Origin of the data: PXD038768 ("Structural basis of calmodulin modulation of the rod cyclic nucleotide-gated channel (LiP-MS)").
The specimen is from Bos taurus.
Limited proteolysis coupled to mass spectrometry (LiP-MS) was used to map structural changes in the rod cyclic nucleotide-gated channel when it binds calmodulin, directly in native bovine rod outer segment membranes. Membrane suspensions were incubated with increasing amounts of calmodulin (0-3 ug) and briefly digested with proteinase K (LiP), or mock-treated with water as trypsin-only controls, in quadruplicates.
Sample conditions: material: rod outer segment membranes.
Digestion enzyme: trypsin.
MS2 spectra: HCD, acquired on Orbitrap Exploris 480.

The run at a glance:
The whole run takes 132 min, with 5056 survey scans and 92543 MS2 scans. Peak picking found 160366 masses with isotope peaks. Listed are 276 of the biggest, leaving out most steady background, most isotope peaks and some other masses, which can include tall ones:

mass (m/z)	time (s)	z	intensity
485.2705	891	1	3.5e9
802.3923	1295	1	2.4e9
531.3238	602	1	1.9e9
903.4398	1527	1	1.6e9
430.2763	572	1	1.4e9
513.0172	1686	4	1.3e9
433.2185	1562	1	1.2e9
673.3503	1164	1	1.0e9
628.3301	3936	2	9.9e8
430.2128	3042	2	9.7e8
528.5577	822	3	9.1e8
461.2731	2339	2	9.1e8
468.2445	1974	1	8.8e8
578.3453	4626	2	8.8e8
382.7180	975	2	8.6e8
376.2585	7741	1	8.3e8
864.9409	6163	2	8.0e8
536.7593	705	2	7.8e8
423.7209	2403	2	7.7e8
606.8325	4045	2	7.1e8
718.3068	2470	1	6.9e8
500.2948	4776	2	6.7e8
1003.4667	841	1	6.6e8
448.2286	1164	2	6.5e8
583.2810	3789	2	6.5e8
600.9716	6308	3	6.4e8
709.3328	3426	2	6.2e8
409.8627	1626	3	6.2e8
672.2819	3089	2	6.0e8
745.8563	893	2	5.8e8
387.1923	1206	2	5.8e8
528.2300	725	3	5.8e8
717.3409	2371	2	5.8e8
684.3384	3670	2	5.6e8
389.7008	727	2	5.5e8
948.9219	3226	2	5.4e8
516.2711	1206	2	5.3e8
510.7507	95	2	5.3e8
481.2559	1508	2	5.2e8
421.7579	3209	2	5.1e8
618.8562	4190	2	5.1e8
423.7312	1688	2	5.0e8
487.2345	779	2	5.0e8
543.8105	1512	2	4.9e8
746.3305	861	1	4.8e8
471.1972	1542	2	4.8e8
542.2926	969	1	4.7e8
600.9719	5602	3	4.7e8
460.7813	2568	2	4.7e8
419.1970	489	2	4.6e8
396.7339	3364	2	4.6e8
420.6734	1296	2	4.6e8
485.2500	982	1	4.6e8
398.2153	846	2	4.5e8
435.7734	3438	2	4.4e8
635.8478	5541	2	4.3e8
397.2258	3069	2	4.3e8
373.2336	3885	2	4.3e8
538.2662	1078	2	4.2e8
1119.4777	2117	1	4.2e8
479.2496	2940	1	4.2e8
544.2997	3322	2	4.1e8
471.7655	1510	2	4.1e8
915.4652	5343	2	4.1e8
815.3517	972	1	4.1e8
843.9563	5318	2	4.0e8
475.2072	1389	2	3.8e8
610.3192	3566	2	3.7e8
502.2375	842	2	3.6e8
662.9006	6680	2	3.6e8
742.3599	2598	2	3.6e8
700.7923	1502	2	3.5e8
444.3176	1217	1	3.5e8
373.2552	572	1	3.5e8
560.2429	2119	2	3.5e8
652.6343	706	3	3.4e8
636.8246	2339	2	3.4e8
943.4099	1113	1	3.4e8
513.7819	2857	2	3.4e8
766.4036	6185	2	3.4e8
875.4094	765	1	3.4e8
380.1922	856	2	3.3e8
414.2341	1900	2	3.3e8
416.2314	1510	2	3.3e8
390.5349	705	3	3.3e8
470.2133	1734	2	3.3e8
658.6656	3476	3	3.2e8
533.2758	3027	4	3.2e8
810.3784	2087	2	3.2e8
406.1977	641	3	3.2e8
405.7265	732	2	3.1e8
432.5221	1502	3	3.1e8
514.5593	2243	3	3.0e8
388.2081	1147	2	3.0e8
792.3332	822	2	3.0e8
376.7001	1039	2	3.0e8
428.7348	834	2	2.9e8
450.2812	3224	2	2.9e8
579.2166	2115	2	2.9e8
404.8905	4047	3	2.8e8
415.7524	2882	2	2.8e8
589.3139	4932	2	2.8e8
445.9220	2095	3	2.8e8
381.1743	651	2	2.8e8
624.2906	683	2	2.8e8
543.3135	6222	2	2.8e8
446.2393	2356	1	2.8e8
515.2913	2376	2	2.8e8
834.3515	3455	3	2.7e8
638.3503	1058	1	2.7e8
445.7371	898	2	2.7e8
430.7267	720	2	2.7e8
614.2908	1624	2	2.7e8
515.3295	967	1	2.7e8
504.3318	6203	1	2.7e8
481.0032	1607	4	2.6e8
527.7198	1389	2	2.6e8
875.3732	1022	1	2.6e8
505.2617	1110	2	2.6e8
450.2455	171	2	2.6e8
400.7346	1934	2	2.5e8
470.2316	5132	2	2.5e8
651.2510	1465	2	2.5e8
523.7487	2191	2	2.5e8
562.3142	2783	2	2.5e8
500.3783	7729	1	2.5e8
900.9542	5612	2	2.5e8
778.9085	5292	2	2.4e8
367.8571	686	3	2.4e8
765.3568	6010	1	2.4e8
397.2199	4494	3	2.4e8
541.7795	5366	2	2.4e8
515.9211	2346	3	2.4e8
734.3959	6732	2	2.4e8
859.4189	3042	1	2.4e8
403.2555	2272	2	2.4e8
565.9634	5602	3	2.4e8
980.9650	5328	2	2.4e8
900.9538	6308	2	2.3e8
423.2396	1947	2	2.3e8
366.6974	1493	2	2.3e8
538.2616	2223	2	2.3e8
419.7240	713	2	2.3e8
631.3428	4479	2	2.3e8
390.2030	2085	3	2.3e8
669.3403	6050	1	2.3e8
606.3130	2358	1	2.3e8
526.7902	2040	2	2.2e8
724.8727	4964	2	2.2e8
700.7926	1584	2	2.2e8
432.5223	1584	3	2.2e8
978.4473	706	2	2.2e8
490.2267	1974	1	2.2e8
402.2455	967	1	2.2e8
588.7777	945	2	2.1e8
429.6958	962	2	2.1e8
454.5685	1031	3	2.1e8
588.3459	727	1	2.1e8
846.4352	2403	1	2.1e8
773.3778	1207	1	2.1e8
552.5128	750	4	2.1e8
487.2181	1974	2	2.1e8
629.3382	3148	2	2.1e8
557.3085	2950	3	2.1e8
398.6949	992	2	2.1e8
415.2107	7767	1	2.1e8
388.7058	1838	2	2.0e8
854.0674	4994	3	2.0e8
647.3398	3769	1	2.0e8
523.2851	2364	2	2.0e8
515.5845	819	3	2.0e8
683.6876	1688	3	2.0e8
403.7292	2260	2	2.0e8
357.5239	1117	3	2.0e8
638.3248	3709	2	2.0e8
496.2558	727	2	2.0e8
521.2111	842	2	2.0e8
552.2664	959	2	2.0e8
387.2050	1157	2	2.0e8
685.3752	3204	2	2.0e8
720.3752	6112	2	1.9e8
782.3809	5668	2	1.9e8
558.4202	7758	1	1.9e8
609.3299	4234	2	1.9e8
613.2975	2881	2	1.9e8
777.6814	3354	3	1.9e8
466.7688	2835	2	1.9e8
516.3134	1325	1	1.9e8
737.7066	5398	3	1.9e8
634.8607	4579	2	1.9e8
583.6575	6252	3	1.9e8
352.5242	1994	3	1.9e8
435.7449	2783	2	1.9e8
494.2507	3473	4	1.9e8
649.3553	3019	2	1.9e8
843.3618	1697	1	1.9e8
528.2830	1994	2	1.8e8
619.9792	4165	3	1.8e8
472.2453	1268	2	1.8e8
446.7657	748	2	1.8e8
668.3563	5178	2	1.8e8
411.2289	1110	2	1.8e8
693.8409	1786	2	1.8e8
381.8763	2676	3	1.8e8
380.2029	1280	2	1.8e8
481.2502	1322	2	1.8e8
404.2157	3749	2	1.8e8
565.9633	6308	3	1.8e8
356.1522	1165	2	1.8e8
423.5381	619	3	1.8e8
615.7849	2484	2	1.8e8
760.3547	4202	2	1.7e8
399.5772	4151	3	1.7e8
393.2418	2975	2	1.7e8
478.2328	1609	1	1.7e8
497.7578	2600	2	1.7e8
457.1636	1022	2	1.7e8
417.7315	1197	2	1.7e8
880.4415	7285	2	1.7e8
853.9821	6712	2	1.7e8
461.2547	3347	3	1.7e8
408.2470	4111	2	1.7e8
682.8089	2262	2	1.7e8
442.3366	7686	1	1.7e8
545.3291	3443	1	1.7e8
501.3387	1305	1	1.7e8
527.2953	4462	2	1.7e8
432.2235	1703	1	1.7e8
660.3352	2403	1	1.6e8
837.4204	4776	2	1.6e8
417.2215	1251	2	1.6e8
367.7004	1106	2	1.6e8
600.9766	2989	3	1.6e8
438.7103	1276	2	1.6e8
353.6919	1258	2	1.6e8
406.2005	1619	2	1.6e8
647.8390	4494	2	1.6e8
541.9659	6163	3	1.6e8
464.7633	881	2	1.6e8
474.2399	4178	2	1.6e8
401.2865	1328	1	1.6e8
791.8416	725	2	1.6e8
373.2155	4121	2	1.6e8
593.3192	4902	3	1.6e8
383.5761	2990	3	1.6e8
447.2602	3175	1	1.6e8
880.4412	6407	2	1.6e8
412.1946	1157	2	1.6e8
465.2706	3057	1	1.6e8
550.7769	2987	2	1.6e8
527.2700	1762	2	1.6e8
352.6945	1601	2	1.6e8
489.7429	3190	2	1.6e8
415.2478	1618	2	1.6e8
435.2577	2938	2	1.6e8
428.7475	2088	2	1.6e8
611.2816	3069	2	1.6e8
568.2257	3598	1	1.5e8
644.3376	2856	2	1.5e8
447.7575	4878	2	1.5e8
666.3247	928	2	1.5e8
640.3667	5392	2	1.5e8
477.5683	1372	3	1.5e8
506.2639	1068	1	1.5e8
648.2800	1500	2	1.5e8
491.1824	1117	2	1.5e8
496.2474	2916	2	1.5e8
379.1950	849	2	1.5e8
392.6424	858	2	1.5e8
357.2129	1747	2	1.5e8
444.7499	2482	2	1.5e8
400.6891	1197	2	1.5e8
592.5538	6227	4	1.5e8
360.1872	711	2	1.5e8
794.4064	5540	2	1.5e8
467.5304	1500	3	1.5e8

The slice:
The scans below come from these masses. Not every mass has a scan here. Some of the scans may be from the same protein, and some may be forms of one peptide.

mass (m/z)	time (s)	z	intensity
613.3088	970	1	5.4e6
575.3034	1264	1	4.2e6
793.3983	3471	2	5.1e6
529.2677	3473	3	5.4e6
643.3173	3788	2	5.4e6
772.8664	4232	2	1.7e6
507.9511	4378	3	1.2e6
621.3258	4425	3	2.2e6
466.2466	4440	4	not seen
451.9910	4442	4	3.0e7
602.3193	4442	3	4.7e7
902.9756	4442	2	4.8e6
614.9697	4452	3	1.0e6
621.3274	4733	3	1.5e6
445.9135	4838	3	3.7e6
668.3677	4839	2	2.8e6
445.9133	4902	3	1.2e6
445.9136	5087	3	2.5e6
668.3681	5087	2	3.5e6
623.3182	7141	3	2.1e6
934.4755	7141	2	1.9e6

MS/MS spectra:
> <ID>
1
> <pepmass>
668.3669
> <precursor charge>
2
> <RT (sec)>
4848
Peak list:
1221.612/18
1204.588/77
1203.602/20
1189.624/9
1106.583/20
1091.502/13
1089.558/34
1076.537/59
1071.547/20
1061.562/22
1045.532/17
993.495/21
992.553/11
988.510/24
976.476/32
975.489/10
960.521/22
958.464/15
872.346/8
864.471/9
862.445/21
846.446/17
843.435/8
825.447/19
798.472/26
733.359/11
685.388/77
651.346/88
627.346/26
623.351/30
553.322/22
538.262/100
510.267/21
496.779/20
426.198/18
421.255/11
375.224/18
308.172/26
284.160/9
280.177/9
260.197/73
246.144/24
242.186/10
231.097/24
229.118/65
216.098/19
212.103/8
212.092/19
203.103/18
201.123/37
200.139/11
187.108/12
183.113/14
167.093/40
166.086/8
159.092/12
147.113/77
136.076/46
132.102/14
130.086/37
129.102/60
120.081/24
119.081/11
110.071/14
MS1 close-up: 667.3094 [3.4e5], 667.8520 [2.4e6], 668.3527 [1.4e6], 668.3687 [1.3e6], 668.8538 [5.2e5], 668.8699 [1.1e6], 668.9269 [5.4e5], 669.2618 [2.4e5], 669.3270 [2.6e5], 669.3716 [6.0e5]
Rank 1: TELH(cam)IPNVDLK
Est. probability: 90%
Source protein: Basigin (BSG, F6RFP6)
Matched peaks:
  110.071 immonium H
  129.102 y1-H2O
  130.086 y1-NH3
  147.113 y1
  201.123 int DL-CO
  203.103 a2
  212.103 int PN
  229.118 int DL
  231.097 b2
  242.186 y2-H2O
  260.197 y2
  280.177 int LH(cam)-CO
  308.172 int LH(cam)
  375.224 y3
  421.255 int LH(cam)I
  426.198 int PNVD
  496.779 y8^2
  510.267 a4
  538.262 b4
  553.322 y9^2
  623.351 a5
  651.346 b5
  685.388 y6
  798.472 y7
  862.445 b7
  992.553 y8
  1076.537 b9
  1189.624 b10

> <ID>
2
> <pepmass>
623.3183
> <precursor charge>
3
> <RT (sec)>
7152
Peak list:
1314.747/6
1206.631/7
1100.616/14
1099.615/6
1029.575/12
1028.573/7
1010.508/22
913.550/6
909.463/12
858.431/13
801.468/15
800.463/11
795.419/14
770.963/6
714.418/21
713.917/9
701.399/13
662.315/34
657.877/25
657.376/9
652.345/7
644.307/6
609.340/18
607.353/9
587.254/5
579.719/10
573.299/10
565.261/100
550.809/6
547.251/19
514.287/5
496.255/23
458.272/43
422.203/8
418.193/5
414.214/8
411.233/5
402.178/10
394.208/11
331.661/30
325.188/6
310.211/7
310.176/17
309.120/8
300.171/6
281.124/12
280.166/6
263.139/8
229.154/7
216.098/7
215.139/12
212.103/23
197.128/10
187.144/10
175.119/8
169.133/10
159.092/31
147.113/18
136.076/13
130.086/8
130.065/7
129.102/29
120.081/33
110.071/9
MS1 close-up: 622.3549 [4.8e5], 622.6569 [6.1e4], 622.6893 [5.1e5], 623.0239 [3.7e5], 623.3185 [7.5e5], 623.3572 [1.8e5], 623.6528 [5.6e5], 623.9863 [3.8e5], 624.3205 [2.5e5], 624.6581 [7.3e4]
Rank 1: KSDSFPPVTNWLWYK
Est. probability: 99%
Source protein: Basigin (BSG, F6RFP6)
Matched peaks:
  120.081 immonium F
  129.102 y1-H2O
  130.086 y1-NH3
  136.076 immonium Y
  147.113 y1
  159.092 immonium W
  169.133 int PV-CO
  197.128 int PV
  216.098 int TN
  300.171 int WL
  310.176 y2
  331.661 b6^2
  402.178 int TNW
  414.214 int NWL
  418.193 b4
  496.255 y3
  547.251 b5-H2O
  565.261 b5
  609.340 y4
  644.307 b6-H2O
  652.345 y10^2
  662.315 b6
  795.419 y5
  858.431 b8
  909.463 y6
  1010.508 y7
  1206.631 y9

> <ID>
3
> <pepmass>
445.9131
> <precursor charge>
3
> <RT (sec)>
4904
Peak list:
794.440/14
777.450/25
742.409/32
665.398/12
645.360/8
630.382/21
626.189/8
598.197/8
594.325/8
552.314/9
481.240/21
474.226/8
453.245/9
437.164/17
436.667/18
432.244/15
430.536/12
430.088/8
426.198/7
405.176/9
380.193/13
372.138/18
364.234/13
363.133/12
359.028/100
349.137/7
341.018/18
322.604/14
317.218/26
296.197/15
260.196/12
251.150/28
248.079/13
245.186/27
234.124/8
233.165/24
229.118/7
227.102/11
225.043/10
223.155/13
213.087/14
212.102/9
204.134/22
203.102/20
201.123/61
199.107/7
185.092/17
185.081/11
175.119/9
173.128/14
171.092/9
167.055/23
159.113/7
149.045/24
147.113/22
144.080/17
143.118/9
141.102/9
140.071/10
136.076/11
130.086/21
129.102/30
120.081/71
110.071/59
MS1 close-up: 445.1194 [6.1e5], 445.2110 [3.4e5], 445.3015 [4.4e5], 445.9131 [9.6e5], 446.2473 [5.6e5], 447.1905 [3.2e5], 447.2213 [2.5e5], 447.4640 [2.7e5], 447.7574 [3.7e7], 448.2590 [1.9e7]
Rank 1: TELHIPNVD(cam)LK
Est. probability: 70%
Source protein: Basigin (BSG, F6RFP6), if the peptide is right
Matched peaks:
  110.071 immonium H
  129.102 y1-H2O
  130.086 y1-NH3
  147.113 y1
  203.102 a2
  213.087 b2-H2O
  260.196 y2
  432.244 y3
  453.245 a4
  481.240 b4
  594.325 b5
  645.360 y5
  742.409 y6

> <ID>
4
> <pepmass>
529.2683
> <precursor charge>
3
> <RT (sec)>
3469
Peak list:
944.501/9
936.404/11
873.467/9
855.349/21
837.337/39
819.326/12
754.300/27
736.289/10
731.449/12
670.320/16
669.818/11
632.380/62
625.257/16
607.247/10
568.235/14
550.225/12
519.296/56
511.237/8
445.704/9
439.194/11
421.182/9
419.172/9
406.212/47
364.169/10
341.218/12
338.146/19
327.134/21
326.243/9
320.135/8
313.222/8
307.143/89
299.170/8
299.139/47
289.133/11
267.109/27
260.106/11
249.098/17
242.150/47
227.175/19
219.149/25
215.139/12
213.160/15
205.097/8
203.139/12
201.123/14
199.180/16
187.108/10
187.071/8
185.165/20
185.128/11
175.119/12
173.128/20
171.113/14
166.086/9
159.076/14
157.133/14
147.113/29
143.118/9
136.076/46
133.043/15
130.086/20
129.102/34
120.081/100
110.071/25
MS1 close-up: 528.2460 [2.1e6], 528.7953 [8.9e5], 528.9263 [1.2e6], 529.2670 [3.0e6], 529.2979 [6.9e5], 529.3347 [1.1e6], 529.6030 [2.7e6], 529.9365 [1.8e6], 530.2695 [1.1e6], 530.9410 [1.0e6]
Rank 1: EHATEGETVILVC(cam)K
Est. probability: 99%
Source protein: Basigin (BSG, F6RFP6)
Matched peaks:
  110.071 immonium H
  129.102 y1-H2O
  130.086 y1-NH3
  133.043 immonium C(cam)
  147.113 y1
  159.076 int EG-CO
  173.128 int TV-CO
  185.165 int VI-CO
  187.071 int EG
  199.180 int IL-CO
  201.123 int TV
  213.160 int VI
  227.175 int IL
  249.098 b2-H2O
  260.106 int VC(cam)
  267.109 b2
  289.133 y2-H2O
  307.143 y2
  320.135 b3-H2O
  326.243 int VIL
  338.146 b3
  406.212 y3
  419.172 b8-H2O^2
  421.182 b4-H2O
  439.194 b4
  519.296 y4
  550.225 b5-H2O
  568.235 b5
  607.247 b6-H2O
  625.257 b6
  632.380 y5
  731.449 y6
  736.289 b7-H2O
  754.300 b7
  837.337 b8-H2O
  855.349 b8
  936.404 b9-H2O

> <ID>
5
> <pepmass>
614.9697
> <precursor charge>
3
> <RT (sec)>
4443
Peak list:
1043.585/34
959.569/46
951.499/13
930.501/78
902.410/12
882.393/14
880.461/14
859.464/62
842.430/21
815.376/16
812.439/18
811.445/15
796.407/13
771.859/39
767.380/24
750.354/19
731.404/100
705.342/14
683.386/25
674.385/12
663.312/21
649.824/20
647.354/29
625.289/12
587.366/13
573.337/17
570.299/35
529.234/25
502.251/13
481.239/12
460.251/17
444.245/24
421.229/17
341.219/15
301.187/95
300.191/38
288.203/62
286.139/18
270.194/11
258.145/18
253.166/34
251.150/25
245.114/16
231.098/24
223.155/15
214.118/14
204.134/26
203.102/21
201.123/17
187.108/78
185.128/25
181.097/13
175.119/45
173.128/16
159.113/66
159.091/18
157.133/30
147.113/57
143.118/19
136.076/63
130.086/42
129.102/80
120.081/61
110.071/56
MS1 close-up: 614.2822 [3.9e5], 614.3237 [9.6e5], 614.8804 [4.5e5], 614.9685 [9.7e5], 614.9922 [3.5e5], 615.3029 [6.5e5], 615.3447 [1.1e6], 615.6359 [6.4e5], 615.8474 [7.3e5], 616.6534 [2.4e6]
Against scan 1, this peptide measures about 507.17 Da heavier. Shared peaks include that scan's b2 and y1. Moved by the same mass, divided by the ion's charge: scan 1's y8^2 to 750.354 (y13^2 here).
Rank 1: TELHIPNVDLKEDPGK with a calcium ion in place of two protons (+37.947 Da) (unlocalised)
Est. probability: 90%
Source protein: Basigin (BSG, F6RFP6)
Matched peaks:
  110.071 immonium H
  129.102 y1-H2O
  130.086 y1-NH3
  147.113 y1
  187.108 y2-NH3
  203.102 a2
  204.134 y2
  231.098 b2
  301.187 y3
  481.239 b4
  529.234 b9^2
  625.289 y11^2
  649.824 b11^2
  705.342 b12-H2O^2
  750.354 y13^2
  771.859 b13^2

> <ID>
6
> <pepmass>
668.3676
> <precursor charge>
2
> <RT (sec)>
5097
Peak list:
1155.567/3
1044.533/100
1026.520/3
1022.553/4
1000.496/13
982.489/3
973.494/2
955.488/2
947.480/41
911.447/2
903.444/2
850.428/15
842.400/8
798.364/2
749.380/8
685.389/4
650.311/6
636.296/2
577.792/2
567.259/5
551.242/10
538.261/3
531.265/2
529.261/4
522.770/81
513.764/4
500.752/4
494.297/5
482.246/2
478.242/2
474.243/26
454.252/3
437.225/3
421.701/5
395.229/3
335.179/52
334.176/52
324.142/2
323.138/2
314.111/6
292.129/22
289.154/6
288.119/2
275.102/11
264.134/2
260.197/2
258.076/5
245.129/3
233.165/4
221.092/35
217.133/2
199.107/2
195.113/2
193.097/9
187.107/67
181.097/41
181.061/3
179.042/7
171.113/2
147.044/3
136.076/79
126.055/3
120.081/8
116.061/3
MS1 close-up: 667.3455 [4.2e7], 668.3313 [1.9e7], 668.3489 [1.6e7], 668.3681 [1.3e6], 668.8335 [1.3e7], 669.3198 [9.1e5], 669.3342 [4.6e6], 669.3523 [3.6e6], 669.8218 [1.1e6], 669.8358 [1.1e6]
Rank 1: no confident match

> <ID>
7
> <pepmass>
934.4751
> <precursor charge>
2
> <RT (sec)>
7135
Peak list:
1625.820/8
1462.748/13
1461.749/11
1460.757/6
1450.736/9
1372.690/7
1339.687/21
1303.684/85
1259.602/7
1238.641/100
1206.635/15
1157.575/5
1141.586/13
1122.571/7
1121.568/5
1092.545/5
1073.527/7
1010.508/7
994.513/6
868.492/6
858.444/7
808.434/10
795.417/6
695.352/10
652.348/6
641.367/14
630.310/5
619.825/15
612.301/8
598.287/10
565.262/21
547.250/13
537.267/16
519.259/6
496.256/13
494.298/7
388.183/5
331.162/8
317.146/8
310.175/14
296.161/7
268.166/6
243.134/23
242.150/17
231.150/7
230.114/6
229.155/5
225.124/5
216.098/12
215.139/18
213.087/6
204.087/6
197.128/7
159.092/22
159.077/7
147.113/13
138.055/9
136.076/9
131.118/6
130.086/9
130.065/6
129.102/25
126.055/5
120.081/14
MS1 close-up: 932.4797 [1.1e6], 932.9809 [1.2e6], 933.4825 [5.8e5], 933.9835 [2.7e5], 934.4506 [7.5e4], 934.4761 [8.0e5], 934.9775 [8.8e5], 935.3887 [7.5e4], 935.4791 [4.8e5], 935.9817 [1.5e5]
Same neutral mass as scan 2, in a different charge state and at about the same time. Recurring here: that scan's b8, y1, y2, y3, y5, y7, y9 and y10^2.
Rank 1: KSDSFPPVTNWLWYK
Est. probability: 99%
Source protein: Basigin (BSG, F6RFP6)
Matched peaks:
  120.081 immonium F
  129.102 y1-H2O
  130.086 y1-NH3
  136.076 immonium Y
  147.113 y1
  159.092 immonium W
  197.128 int PV
  216.098 int TN
  310.175 y2
  331.162 b3
  496.256 y3
  537.267 b10^2
  547.250 b5-H2O
  565.262 b5
  630.310 b11^2
  652.348 y10^2
  695.352 int PPVTNW
  795.417 y5
  858.444 b8
  1010.508 y7
  1073.527 b10
  1092.545 y8-NH3
  1206.635 y9
  1259.602 b11
  1303.684 y10
  1372.690 b12

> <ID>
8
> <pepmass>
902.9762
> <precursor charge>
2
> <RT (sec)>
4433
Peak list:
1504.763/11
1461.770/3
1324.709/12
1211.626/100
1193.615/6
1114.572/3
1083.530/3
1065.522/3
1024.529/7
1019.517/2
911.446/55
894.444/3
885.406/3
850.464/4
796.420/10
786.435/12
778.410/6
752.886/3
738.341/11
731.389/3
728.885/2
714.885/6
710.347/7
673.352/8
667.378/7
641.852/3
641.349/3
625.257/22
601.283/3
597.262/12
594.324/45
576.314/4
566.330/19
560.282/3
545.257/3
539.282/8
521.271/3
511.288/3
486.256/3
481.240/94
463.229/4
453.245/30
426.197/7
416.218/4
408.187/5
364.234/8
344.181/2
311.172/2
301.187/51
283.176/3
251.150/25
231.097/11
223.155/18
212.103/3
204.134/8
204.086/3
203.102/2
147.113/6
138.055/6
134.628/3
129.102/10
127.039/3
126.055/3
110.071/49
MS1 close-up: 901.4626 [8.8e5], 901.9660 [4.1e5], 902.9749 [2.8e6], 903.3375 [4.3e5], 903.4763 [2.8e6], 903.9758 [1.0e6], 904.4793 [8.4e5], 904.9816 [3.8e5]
Relative to scan 5, the neutral mass is about 37.95 Da lighter. The peaks in common include that scan's b2, b4, y1, y2 and y3. Shifted by that mass, divided by the ion's charge: that scan's b13^2 to 752.886, y13^2 to 731.389.
Rank 1: TELHIPNVDLKEDPGK
Est. probability: 99%
Source protein: Basigin (BSG, F6RFP6)
Matched peaks:
  110.071 immonium H
  129.102 y1-H2O
  147.113 y1
  203.102 a2
  204.134 y2
  212.103 int PN
  223.155 int LH-CO
  231.097 b2
  251.150 int LH
  283.176 y3-H2O
  301.187 y3
  311.172 int PNV
  344.181 b3
  364.234 int LHI
  416.218 y4
  426.197 int PNVD
  453.245 a4
  463.229 b4-H2O
  481.240 b4
  486.256 int DLKE
  539.282 int PNVDL
  545.257 y5
  566.330 a5
  576.314 b5-H2O
  594.324 b5
  667.378 int PNVDLK
  673.352 y6
  731.389 y13^2
  752.886 b13^2
  786.435 y7
  1019.517 b9
  1114.572 y10
  1193.615 y11-H2O
  1211.626 y11
  1324.709 y12
  1461.770 y13
  1504.763 b13

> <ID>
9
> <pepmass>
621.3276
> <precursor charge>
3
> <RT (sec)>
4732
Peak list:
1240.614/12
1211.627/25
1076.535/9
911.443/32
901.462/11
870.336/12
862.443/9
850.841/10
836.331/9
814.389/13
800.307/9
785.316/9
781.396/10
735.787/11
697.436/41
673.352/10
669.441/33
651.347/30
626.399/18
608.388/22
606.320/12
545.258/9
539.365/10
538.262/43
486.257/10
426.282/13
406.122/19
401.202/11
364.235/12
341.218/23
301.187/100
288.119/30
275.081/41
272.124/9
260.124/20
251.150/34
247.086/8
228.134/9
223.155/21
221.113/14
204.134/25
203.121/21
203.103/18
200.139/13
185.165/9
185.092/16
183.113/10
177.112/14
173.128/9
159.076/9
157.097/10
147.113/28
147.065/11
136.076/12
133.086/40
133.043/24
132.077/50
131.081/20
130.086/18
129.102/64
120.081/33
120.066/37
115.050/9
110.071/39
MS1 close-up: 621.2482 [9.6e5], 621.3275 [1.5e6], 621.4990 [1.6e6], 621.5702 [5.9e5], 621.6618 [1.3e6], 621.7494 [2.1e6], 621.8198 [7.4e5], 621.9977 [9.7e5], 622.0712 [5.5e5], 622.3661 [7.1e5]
Against scan 8, the neutral mass is about 57.02 Da heavier. Recurring here: that scan's y1, y2, y3, y5, y6 and y11. Shifted by that mass: that scan's b2 to 288.119, b3 to 401.202, b4 to 538.262, b5 to 651.347, b9 to 1076.535.
Rank 1: (cam)-TELHIPNVDLKEDPGK
Est. probability: 85%
Source protein: Basigin (BSG, F6RFP6)
Matched peaks:
  110.071 immonium H
  129.102 y1-H2O
  130.086 y1-NH3
  131.081 a1
  147.113 y1
  159.076 b1
  204.134 y2
  260.124 a2
  288.119 b2
  301.187 y3
  364.235 int LHI
  401.202 b3
  486.257 int DLKE
  538.262 b4
  545.258 y5
  606.320 y11^2
  651.347 b5
  673.352 y6
  781.396 b13^2
  862.443 b7
  901.462 y8
  1076.535 b9
  1211.627 y11

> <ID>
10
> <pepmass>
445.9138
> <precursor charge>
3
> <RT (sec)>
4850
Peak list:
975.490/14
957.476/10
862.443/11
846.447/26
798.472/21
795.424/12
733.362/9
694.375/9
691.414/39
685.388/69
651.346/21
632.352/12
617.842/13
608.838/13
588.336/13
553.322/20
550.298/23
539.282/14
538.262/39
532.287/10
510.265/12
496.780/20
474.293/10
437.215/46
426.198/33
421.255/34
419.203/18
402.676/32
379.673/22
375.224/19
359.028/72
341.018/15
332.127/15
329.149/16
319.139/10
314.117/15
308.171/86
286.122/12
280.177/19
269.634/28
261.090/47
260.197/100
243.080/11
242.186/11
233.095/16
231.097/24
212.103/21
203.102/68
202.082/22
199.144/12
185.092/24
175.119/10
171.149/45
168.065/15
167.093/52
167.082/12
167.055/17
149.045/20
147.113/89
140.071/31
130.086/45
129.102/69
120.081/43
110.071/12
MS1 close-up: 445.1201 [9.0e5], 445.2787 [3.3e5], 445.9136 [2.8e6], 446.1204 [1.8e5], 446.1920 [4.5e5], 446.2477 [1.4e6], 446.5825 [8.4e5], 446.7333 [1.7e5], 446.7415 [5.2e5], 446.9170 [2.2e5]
Same neutral mass as scan 1, in a different charge state and at about the same time. Recurring here: scan 1's b7, y1, y2, y3, y6, y7, y8^2 and y9^2.
Rank 1: TELH(cam)IPNVDLK
Est. probability: 90%
Source protein: Basigin (BSG, F6RFP6)
Matched peaks:
  110.071 immonium H
  129.102 y1-H2O
  130.086 y1-NH3
  147.113 y1
  203.102 a2
  231.097 b2
  242.186 y2-H2O
  260.197 y2
  269.634 b4^2
  375.224 y3
  419.203 int ELH(cam)-H2O
  421.255 int LH(cam)I
  426.198 int PNVD
  437.215 int ELH(cam)
  474.293 y4
  496.780 y8^2
  510.265 a4
  538.262 b4
  539.282 int PNVDL
  550.298 int ELH(cam)I
  553.322 y9^2
  588.336 y5
  608.838 y10-H2O^2
  617.842 y10^2
  651.346 b5
  685.388 y6
  798.472 y7
  862.443 b7

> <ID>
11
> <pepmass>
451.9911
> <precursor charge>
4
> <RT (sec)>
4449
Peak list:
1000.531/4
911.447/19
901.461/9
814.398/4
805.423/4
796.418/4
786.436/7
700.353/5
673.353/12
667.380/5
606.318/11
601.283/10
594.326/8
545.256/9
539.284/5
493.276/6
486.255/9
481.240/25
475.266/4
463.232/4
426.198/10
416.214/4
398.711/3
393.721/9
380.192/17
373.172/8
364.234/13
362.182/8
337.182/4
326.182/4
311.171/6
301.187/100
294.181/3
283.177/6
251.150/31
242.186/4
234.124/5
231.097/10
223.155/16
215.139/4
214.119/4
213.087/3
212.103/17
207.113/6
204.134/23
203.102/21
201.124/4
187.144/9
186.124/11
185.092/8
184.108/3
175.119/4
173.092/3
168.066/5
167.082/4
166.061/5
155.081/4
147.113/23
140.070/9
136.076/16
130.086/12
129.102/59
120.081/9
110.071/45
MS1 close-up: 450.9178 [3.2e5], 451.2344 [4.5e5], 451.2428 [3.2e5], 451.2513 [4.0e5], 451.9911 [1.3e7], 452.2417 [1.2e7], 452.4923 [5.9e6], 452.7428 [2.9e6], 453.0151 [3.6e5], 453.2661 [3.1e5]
The same neutral mass as scan 8, at another charge and at about the same time. The peaks in common include scan 8's b5, y1, y2, y3, y4, y5, y6 and y7.
Rank 1: TELHIPNVDLKEDPGK
Est. probability: 99%
Source protein: Basigin (BSG, F6RFP6)
Matched peaks:
  110.071 immonium H
  129.102 y1-H2O
  130.086 y1-NH3
  147.113 y1
  155.081 int PG
  184.108 int PN-CO
  186.124 y2-H2O
  203.102 a2
  204.134 y2
  212.103 int PN
  213.087 b2-H2O
  214.119 int NV
  223.155 int LH-CO
  231.097 b2
  242.186 int LK
  251.150 int LH
  283.177 y3-H2O
  301.187 y3
  311.171 int PNV
  337.182 y6^2
  362.182 int ELH-H2O
  364.234 int LHI
  373.172 int KED
  380.192 int ELH
  393.721 y7^2
  416.214 y4
  426.198 int PNVD
  463.232 b4-H2O
  481.240 b4
  486.255 int DLKE
  493.276 int ELHI
  539.284 int PNVDL
  545.256 y5
  594.326 b5
  606.318 y11^2
  667.380 int PNVDLK
  673.353 y6
  786.436 y7
  805.423 b7
  901.461 y8
  1000.531 y9

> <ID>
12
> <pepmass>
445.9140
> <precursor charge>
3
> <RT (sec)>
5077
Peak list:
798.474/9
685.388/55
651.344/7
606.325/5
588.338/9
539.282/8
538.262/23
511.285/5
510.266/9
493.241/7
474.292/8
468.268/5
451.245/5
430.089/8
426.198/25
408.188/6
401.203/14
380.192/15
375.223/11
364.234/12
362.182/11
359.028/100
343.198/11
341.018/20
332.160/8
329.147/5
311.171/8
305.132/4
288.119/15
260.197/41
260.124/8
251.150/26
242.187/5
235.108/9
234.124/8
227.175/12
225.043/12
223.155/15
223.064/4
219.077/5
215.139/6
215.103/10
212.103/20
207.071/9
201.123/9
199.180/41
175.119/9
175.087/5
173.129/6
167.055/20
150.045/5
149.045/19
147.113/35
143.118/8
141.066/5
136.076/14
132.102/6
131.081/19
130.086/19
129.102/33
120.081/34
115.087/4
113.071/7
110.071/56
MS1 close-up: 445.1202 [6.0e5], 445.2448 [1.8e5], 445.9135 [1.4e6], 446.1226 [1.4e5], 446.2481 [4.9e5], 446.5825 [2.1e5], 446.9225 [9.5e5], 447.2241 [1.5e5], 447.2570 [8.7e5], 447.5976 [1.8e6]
Same precursor as scan 10, but 4 min later. A modification may sit on another residue here, which would move the fragments between the two sites. Recurring here: scan 10's b5, y1, y2, y3, y4, y5, y6 and y7.
Rank 1: (cam)-TELHIPNVDLK
Est. probability: 70%
Source protein: Basigin (BSG, F6RFP6), if the peptide is right
Matched peaks:
  110.071 immonium H
  129.102 y1-H2O
  130.086 y1-NH3
  131.081 a1
  147.113 y1
  242.187 y2-H2O
  260.124 a2
  260.197 y2
  288.119 b2
  311.171 int PNV
  329.147 int NVD
  343.198 y6^2
  362.182 int ELH-H2O
  364.234 int LHI
  375.223 y3
  380.192 int ELH
  401.203 b3
  426.198 int PNVD
  468.268 y8^2
  474.292 y4
  510.266 a4
  538.262 b4
  539.282 int PNVDL
  588.338 y5
  651.344 b5
  685.388 y6
  798.474 y7

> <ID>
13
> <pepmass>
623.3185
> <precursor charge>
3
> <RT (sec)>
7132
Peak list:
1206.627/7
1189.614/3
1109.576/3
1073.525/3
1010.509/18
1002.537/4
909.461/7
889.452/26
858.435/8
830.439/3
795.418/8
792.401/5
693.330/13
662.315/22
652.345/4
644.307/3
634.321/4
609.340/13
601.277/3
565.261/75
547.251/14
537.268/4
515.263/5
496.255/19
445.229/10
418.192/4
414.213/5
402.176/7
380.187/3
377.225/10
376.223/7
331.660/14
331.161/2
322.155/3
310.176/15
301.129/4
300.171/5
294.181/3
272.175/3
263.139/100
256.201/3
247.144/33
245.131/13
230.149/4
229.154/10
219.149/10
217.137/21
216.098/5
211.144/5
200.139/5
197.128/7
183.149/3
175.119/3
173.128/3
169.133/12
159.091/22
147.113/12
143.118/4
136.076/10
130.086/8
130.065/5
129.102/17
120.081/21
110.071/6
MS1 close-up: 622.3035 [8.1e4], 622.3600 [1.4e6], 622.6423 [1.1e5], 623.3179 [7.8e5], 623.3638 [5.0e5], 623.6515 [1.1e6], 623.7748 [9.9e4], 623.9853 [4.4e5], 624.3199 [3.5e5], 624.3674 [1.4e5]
Same precursor as scan 2 and at about the same time. Shared peaks include that scan's y2, y3, y4, y5, y6, y7, y9 and y10^2.
Rank 1: KSDSFPPVTNWLWYK
Est. probability: 99%
Source protein: Basigin (BSG, F6RFP6)
Matched peaks:
  120.081 immonium F
  129.102 y1-H2O
  130.086 y1-NH3
  136.076 immonium Y
  147.113 y1
  159.091 immonium W
  169.133 int PV-CO
  197.128 int PV
  216.098 int TN
  272.175 int WL-CO
  294.181 int PPV
  300.171 int WL
  301.129 int NW
  310.176 y2
  331.161 b3
  331.660 b6^2
  380.187 b7^2
  402.176 int TNW
  414.213 int NWL
  418.192 b4
  496.255 y3
  515.263 int TNWL
  537.268 b10^2
  547.251 b5-H2O
  565.261 b5
  609.340 y4
  634.321 a6
  644.307 b6-H2O
  652.345 y10^2
  662.315 b6
  795.418 y5
  830.439 a8
  858.435 b8
  909.461 y6
  1010.509 y7
  1073.525 b10
  1109.576 y8
  1206.627 y9

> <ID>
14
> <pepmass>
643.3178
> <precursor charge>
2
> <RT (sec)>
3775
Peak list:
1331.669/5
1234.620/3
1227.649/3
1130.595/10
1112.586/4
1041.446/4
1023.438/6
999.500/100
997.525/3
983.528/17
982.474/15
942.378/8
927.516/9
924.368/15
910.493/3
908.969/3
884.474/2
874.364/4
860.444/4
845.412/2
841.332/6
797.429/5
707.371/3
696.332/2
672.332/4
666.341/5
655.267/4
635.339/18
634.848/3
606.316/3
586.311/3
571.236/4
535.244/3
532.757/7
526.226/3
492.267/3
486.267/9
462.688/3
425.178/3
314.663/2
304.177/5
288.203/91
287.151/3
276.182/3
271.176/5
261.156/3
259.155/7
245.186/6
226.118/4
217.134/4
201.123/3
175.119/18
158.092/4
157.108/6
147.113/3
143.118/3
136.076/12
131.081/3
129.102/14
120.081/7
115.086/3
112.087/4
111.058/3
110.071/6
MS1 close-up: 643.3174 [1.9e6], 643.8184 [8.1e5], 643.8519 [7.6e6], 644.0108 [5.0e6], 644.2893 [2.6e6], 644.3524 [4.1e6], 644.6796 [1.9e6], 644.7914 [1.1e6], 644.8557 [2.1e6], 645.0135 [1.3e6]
Rank 1: SEHATEGETVIL
Est. probability: 90%
Source protein: Basigin (BSG, F6RFP6)
Matched peaks:
  110.071 immonium H
  245.186 y2
  425.178 b4
  462.688 b9-H2O^2
  526.226 b5
  655.267 b6
  841.332 b8
  924.368 b9-H2O
  942.378 b9
  1023.438 b10-H2O
  1041.446 b10

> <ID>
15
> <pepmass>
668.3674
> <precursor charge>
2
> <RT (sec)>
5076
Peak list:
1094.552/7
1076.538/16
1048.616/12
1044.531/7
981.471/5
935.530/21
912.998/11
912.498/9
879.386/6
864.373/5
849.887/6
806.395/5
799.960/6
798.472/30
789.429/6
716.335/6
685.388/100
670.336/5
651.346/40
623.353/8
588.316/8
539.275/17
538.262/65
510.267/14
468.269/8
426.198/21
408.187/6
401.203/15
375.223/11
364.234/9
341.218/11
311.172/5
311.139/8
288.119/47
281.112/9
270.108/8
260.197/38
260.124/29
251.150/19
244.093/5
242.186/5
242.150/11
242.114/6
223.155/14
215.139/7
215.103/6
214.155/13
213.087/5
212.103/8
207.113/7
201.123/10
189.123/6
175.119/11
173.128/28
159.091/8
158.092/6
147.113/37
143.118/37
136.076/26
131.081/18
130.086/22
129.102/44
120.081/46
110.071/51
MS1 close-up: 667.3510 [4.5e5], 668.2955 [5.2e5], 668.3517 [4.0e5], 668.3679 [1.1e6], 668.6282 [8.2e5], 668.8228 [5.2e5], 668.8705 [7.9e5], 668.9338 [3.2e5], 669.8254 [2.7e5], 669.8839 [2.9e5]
Same neutral mass as scan 10, at another charge, but 4 min later. A modification may sit on another residue here, which would move the fragments between the two sites. Recurring here: scan 10's b4, b5, y1, y2, y3, y6 and y7.
Rank 1: (cam)-TELHIPNVDLK
Est. probability: 70%
Source protein: Basigin (BSG, F6RFP6), if the peptide is right
Matched peaks:
  110.071 immonium H
  129.102 y1-H2O
  130.086 y1-NH3
  131.081 a1
  147.113 y1
  212.103 int PN
  215.103 int VD
  223.155 int LH-CO
  242.186 y2-H2O
  251.150 int LH
  260.124 a2
  260.197 y2
  270.108 b2-H2O
  288.119 b2
  311.172 int PNV
  364.234 int LHI
  375.223 y3
  401.203 b3
  426.198 int PNVD
  468.269 y8^2
  510.267 a4
  538.262 b4
  623.353 a5
  651.346 b5
  685.388 y6
  798.472 y7
  935.530 y8
  1048.616 y9
  1076.538 b9

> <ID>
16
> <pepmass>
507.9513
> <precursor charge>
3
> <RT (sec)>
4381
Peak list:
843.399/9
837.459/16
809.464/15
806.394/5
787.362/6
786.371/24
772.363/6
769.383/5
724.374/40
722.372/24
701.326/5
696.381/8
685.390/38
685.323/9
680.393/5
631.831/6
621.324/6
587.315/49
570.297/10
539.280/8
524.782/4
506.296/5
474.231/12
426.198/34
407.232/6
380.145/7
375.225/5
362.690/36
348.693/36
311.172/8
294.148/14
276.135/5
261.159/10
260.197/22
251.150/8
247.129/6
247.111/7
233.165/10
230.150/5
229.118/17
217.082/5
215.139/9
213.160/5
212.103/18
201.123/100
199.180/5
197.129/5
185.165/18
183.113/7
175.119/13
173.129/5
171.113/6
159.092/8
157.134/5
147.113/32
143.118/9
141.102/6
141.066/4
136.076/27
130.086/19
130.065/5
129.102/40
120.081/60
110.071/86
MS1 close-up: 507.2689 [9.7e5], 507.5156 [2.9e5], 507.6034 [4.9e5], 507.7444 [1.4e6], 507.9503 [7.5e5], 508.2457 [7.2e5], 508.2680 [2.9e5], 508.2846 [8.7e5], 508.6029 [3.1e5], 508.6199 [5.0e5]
Relative to scan 10, the neutral mass is about 186.11 Da heavier. Shared peaks include scan 10's y1, y2, y3 and y6. Moved by the same mass, divided by the ion's charge: scan 10's b4 to 724.374 (b6 here), b4^2 to 362.690 (b6^2 here), b5 to 837.459 (b7 here).
Rank 1: SRTELHIPNVDLK
Est. probability: 99%
Source protein: Basigin (BSG, F6RFP6)
Matched peaks:
  110.071 immonium H
  129.102 y1-H2O
  130.086 y1-NH3
  147.113 y1
  260.197 y2
  311.172 int PNV
  362.690 b6^2
  375.225 y3
  426.198 int PNVD
  474.231 b4
  524.782 b9^2
  539.280 int PNVDL
  587.315 b5
  631.831 b11^2
  685.390 y6
  696.381 a6
  724.374 b6
  809.464 a7
  837.459 b7

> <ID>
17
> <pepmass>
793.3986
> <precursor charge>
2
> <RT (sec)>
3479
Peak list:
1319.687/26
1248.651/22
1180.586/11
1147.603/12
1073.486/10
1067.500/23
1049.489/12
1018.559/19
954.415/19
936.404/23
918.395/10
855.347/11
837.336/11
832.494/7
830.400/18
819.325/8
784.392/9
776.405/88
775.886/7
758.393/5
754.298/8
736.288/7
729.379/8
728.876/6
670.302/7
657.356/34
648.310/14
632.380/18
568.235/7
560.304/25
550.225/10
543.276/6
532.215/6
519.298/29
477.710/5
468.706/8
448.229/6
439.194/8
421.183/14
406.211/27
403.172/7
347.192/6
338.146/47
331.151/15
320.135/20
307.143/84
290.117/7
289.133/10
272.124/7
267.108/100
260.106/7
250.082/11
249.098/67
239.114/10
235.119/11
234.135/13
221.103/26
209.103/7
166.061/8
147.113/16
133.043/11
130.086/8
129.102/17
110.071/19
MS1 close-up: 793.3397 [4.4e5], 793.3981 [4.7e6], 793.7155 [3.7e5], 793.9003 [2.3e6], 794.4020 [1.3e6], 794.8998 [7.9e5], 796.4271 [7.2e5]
The same neutral mass as scan 4, in a different charge state and at about the same time. Shared peaks include that scan's b5, b7, b8, y1, y2, y3, y4 and y5.
Rank 1: EHATEGETVILVC(cam)K
Est. probability: 99%
Source protein: Basigin (BSG, F6RFP6)
Matched peaks:
  110.071 immonium H
  129.102 y1-H2O
  130.086 y1-NH3
  133.043 immonium C(cam)
  147.113 y1
  209.103 int HA
  239.114 a2
  249.098 b2-H2O
  260.106 int VC(cam)
  267.108 b2
  289.133 y2-H2O
  290.117 y2-NH3
  307.143 y2
  320.135 b3-H2O
  338.146 b3
  406.211 y3
  421.183 b4-H2O
  439.194 b4
  468.706 b9-H2O^2
  477.710 b9^2
  519.298 y4
  550.225 b5-H2O
  568.235 b5
  632.380 y5
  728.876 y13^2
  729.379 y13^2 iso1
  736.288 b7-H2O
  754.298 b7
  784.392 prec-H2O^2
  832.494 y7
  837.336 b8-H2O
  855.347 b8
  936.404 b9-H2O
  954.415 b9
  1018.559 y9
  1049.489 b10-H2O
  1067.500 b10
  1147.603 y10
  1180.586 b11
  1248.651 y11
  1319.687 y12

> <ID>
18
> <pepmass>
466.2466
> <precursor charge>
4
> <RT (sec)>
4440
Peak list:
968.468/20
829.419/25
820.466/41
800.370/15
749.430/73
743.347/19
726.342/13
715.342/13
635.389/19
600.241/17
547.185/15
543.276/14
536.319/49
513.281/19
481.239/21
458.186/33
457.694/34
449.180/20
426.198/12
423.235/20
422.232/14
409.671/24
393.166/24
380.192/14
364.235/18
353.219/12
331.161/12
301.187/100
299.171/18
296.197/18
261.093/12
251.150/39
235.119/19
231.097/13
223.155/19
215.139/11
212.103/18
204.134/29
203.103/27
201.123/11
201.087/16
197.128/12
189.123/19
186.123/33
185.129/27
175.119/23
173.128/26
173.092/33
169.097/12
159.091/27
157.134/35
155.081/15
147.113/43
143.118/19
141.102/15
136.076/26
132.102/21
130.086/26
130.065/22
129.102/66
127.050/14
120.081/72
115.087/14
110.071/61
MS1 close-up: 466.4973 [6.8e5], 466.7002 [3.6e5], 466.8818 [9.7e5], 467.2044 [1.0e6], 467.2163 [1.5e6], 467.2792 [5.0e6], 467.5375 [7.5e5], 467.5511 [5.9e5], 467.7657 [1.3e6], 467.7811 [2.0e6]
Rank 1: TELHIPNVDLK(cam)EDPGK
Est. probability: 15%
Competing matches: TELHIPNVDLKED(cam)PGK, 10%; TELHIPNVDLKE(cam)DPGK, 10%
These differ only in where the modification sits.
Source protein: Basigin (BSG, F6RFP6), if the peptide is right
Matched peaks (top candidate):
  110.071 immonium H
  129.102 y1-H2O
  130.086 y1-NH3
  147.113 y1
  186.123 y2-H2O
  203.103 a2
  204.134 y2
  231.097 b2
  301.187 y3
  364.235 int LHI
  380.192 int ELH
  422.232 y7^2
  426.198 int PNVD
  481.239 b4
  543.276 int DLK(cam)E

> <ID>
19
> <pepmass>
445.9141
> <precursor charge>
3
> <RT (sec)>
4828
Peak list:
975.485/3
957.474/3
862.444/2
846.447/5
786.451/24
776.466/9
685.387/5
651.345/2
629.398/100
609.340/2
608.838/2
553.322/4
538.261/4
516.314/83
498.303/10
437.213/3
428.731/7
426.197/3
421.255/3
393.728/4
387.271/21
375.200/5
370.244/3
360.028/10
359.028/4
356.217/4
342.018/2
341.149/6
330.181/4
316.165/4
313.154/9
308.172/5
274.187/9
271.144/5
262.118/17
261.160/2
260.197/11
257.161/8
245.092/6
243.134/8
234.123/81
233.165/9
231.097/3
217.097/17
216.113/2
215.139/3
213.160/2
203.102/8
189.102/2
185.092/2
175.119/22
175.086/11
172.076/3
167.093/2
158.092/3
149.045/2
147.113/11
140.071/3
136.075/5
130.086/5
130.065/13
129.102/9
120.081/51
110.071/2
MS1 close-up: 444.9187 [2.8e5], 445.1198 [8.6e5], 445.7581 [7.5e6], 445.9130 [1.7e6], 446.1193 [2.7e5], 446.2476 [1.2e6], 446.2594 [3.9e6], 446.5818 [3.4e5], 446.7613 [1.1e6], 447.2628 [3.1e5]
Rank 1: TELH(cam)IPNVDLK
Est. probability: 40%
Source protein: Basigin (BSG, F6RFP6), if the peptide is right
Matched peaks:
  110.071 immonium H
  129.102 y1-H2O
  130.086 y1-NH3
  147.113 y1
  203.102 a2
  231.097 b2
  260.197 y2
  538.261 b4
  553.322 y9^2
  608.838 y10-H2O^2
  609.340 y10-H2O^2 iso1
  651.345 b5
  685.387 y6
  862.444 b7

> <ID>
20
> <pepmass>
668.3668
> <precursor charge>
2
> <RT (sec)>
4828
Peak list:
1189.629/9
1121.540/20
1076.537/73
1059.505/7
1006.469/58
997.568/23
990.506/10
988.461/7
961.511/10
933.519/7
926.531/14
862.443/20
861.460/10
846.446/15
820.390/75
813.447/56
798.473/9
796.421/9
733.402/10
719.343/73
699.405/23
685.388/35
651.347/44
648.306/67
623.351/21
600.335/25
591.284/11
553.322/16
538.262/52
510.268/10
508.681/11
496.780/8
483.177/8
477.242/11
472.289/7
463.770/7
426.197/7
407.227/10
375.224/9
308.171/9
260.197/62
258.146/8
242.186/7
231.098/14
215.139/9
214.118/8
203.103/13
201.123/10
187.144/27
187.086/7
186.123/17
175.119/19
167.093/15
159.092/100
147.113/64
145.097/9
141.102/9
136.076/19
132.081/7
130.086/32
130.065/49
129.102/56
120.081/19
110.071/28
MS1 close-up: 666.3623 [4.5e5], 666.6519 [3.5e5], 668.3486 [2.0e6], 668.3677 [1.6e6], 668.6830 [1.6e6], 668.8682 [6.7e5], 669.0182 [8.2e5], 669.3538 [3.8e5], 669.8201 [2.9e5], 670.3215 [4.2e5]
The same precursor as scan 1 and at about the same time. Shared peaks include scan 1's b10, y1, y2, y3, y6, y7, y8^2 and y9^2.
Rank 1: TELH(cam)IPNVDLK
Est. probability: 90%
Source protein: Basigin (BSG, F6RFP6)
Matched peaks:
  110.071 immonium H
  129.102 y1-H2O
  130.086 y1-NH3
  147.113 y1
  203.103 a2
  231.098 b2
  242.186 y2-H2O
  260.197 y2
  375.224 y3
  426.197 int PNVD
  496.780 y8^2
  510.268 a4
  538.262 b4
  553.322 y9^2
  623.351 a5
  651.347 b5
  685.388 y6
  798.473 y7
  862.443 b7
  933.519 a8
  961.511 b8
  1059.505 b9-NH3
  1076.537 b9
  1189.629 b10

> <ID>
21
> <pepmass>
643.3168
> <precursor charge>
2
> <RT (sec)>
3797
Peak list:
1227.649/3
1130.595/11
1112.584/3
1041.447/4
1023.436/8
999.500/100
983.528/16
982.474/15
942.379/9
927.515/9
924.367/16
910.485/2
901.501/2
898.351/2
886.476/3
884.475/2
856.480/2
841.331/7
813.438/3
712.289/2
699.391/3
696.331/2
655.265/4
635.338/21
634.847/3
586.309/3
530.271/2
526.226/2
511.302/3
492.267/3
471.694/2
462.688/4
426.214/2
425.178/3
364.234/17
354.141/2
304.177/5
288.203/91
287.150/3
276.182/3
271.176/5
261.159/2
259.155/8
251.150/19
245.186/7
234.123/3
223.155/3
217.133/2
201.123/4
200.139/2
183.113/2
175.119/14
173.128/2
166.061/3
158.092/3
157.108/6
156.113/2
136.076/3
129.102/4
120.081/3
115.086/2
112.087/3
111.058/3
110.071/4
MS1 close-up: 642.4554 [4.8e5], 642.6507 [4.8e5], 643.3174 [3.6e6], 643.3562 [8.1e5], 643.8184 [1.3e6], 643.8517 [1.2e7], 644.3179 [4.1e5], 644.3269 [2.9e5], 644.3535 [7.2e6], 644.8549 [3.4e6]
Same precursor as scan 14 and at about the same time. The peaks in common include scan 14's b4, b5, b6, b8, b9, b10 and y2.
Rank 1: SEHATEGETVIL
Est. probability: 90%
Source protein: Basigin (BSG, F6RFP6)
Matched peaks:
  110.071 immonium H
  245.186 y2
  354.141 b3
  425.178 b4
  462.688 b9-H2O^2
  471.694 b9^2
  526.226 b5
  655.265 b6
  712.289 b7
  841.331 b8
  924.367 b9-H2O
  942.379 b9
  1023.436 b10-H2O
  1041.447 b10

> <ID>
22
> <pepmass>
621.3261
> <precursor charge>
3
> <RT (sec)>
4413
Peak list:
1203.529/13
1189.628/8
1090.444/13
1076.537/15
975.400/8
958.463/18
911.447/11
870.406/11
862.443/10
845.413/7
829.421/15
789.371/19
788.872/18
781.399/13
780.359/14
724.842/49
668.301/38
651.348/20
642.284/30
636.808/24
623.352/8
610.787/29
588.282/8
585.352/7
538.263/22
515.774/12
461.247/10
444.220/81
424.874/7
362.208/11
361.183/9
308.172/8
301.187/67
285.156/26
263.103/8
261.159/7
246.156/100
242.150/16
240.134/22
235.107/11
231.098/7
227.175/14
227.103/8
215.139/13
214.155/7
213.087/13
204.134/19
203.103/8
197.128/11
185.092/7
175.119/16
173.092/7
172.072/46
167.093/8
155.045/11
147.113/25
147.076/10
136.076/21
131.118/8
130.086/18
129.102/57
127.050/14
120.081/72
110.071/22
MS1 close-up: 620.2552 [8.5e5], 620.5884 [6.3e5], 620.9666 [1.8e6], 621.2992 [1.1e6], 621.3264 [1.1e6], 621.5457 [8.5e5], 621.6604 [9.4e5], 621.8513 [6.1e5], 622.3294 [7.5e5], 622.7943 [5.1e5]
The same precursor as scan 9, but 5 min earlier. A modification may sit on another residue here, which would move the fragments between the two sites. Shared peaks include that scan's b4, b5, b7, b9, b13^2, y1, y2 and y3.
Rank 1: TELH(cam)IPNVDLKEDPGK
Est. probability: 70%
Source protein: Basigin (BSG, F6RFP6), if the peptide is right
Matched peaks:
  110.071 immonium H
  129.102 y1-H2O
  130.086 y1-NH3
  147.113 y1
  203.103 a2
  204.134 y2
  213.087 b2-H2O
  231.098 b2
  301.187 y3
  538.263 b4
  623.352 a5
  651.348 b5
  781.399 b13^2
  845.413 b7-NH3
  862.443 b7
  1076.537 b9
  1189.628 b10

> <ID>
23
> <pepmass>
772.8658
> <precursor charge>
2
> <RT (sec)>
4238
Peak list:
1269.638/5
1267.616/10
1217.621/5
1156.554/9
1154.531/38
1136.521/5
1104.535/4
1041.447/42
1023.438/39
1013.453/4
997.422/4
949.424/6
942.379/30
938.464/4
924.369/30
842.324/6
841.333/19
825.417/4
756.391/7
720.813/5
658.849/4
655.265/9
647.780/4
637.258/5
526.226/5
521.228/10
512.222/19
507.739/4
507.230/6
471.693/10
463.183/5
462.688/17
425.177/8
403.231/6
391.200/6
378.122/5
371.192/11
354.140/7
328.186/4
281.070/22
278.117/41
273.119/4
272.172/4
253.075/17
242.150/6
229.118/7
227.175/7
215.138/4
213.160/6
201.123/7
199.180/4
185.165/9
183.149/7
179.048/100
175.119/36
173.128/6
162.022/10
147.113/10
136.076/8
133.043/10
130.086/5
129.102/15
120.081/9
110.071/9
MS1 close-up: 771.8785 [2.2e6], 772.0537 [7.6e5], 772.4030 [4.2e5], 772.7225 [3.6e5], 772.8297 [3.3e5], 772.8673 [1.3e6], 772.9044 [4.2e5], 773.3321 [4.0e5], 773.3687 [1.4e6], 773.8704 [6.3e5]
Against scan 14, this peptide measures about 259.10 Da heavier. The peaks in common include scan 14's b4, b5, b6, b8, b9 and b10.
Rank 1: SEHATEGETVILVC(cam)
Est. probability: 99%
Source protein: Basigin (BSG, F6RFP6)
Matched peaks:
  110.071 immonium H
  133.043 immonium C(cam)
  173.128 int TV-CO
  179.048 y1
  185.165 int VI-CO
  199.180 int IL-CO
  201.123 int TV
  213.160 int VI
  227.175 int IL
  278.117 y2
  354.140 b3
  391.200 y3
  425.177 b4
  462.688 b9-H2O^2
  471.693 b9^2
  512.222 b10-H2O^2
  521.228 b10^2
  526.226 b5
  637.258 b6-H2O
  655.265 b6
  841.333 b8
  924.369 b9-H2O
  942.379 b9
  1013.453 a10
  1023.438 b10-H2O
  1041.447 b10
  1136.521 b11-H2O
  1154.531 b11
  1267.616 b12

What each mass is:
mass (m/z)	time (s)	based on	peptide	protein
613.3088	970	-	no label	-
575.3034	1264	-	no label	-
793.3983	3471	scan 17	EHATEGETVILVC(cam)K	BSG
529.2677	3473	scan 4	EHATEGETVILVC(cam)K	BSG
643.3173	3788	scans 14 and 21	SEHATEGETVIL	BSG
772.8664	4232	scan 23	SEHATEGETVILVC(cam)	BSG
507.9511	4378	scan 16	SRTELHIPNVDLK	BSG
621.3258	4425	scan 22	TELH(cam)IPNVDLKEDPGK (uncertain)	BSG, if the peptide is right
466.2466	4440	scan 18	TELHIPNVDLK(cam)EDPGK (only a guess)	BSG, if the peptide is right
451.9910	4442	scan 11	TELHIPNVDLKEDPGK	BSG
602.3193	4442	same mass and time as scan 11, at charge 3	TELHIPNVDLKEDPGK	BSG
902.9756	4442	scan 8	TELHIPNVDLKEDPGK	BSG
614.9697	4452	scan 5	TELHIPNVDLKEDPGK + a calcium ion in place of two protons (+37.947 Da) (site open)	BSG
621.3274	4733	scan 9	(cam)-TELHIPNVDLKEDPGK	BSG
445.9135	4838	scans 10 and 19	TELH(cam)IPNVDLK	BSG
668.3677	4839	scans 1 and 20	TELH(cam)IPNVDLK	BSG
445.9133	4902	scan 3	TELHIPNVD(cam)LK (uncertain)	BSG, if the peptide is right
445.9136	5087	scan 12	(cam)-TELHIPNVDLK (uncertain)	BSG, if the peptide is right
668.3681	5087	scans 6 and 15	(cam)-TELHIPNVDLK (uncertain)	BSG, if the peptide is right
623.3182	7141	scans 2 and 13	KSDSFPPVTNWLWYK	BSG
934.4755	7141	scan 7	KSDSFPPVTNWLWYK	BSG

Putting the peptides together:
- Scans 1, 2, 4, 5, 7, 8, 9, 10, 11, 13, 14, 16, 17, 20, 21 and 23: 7 peptides of Basigin (BSG, F6RFP6). These scans cover residues 162-190 and 214-231 of its 320 residues. Scans 3, 12, 15, 18, 19 and 22 may belong here too.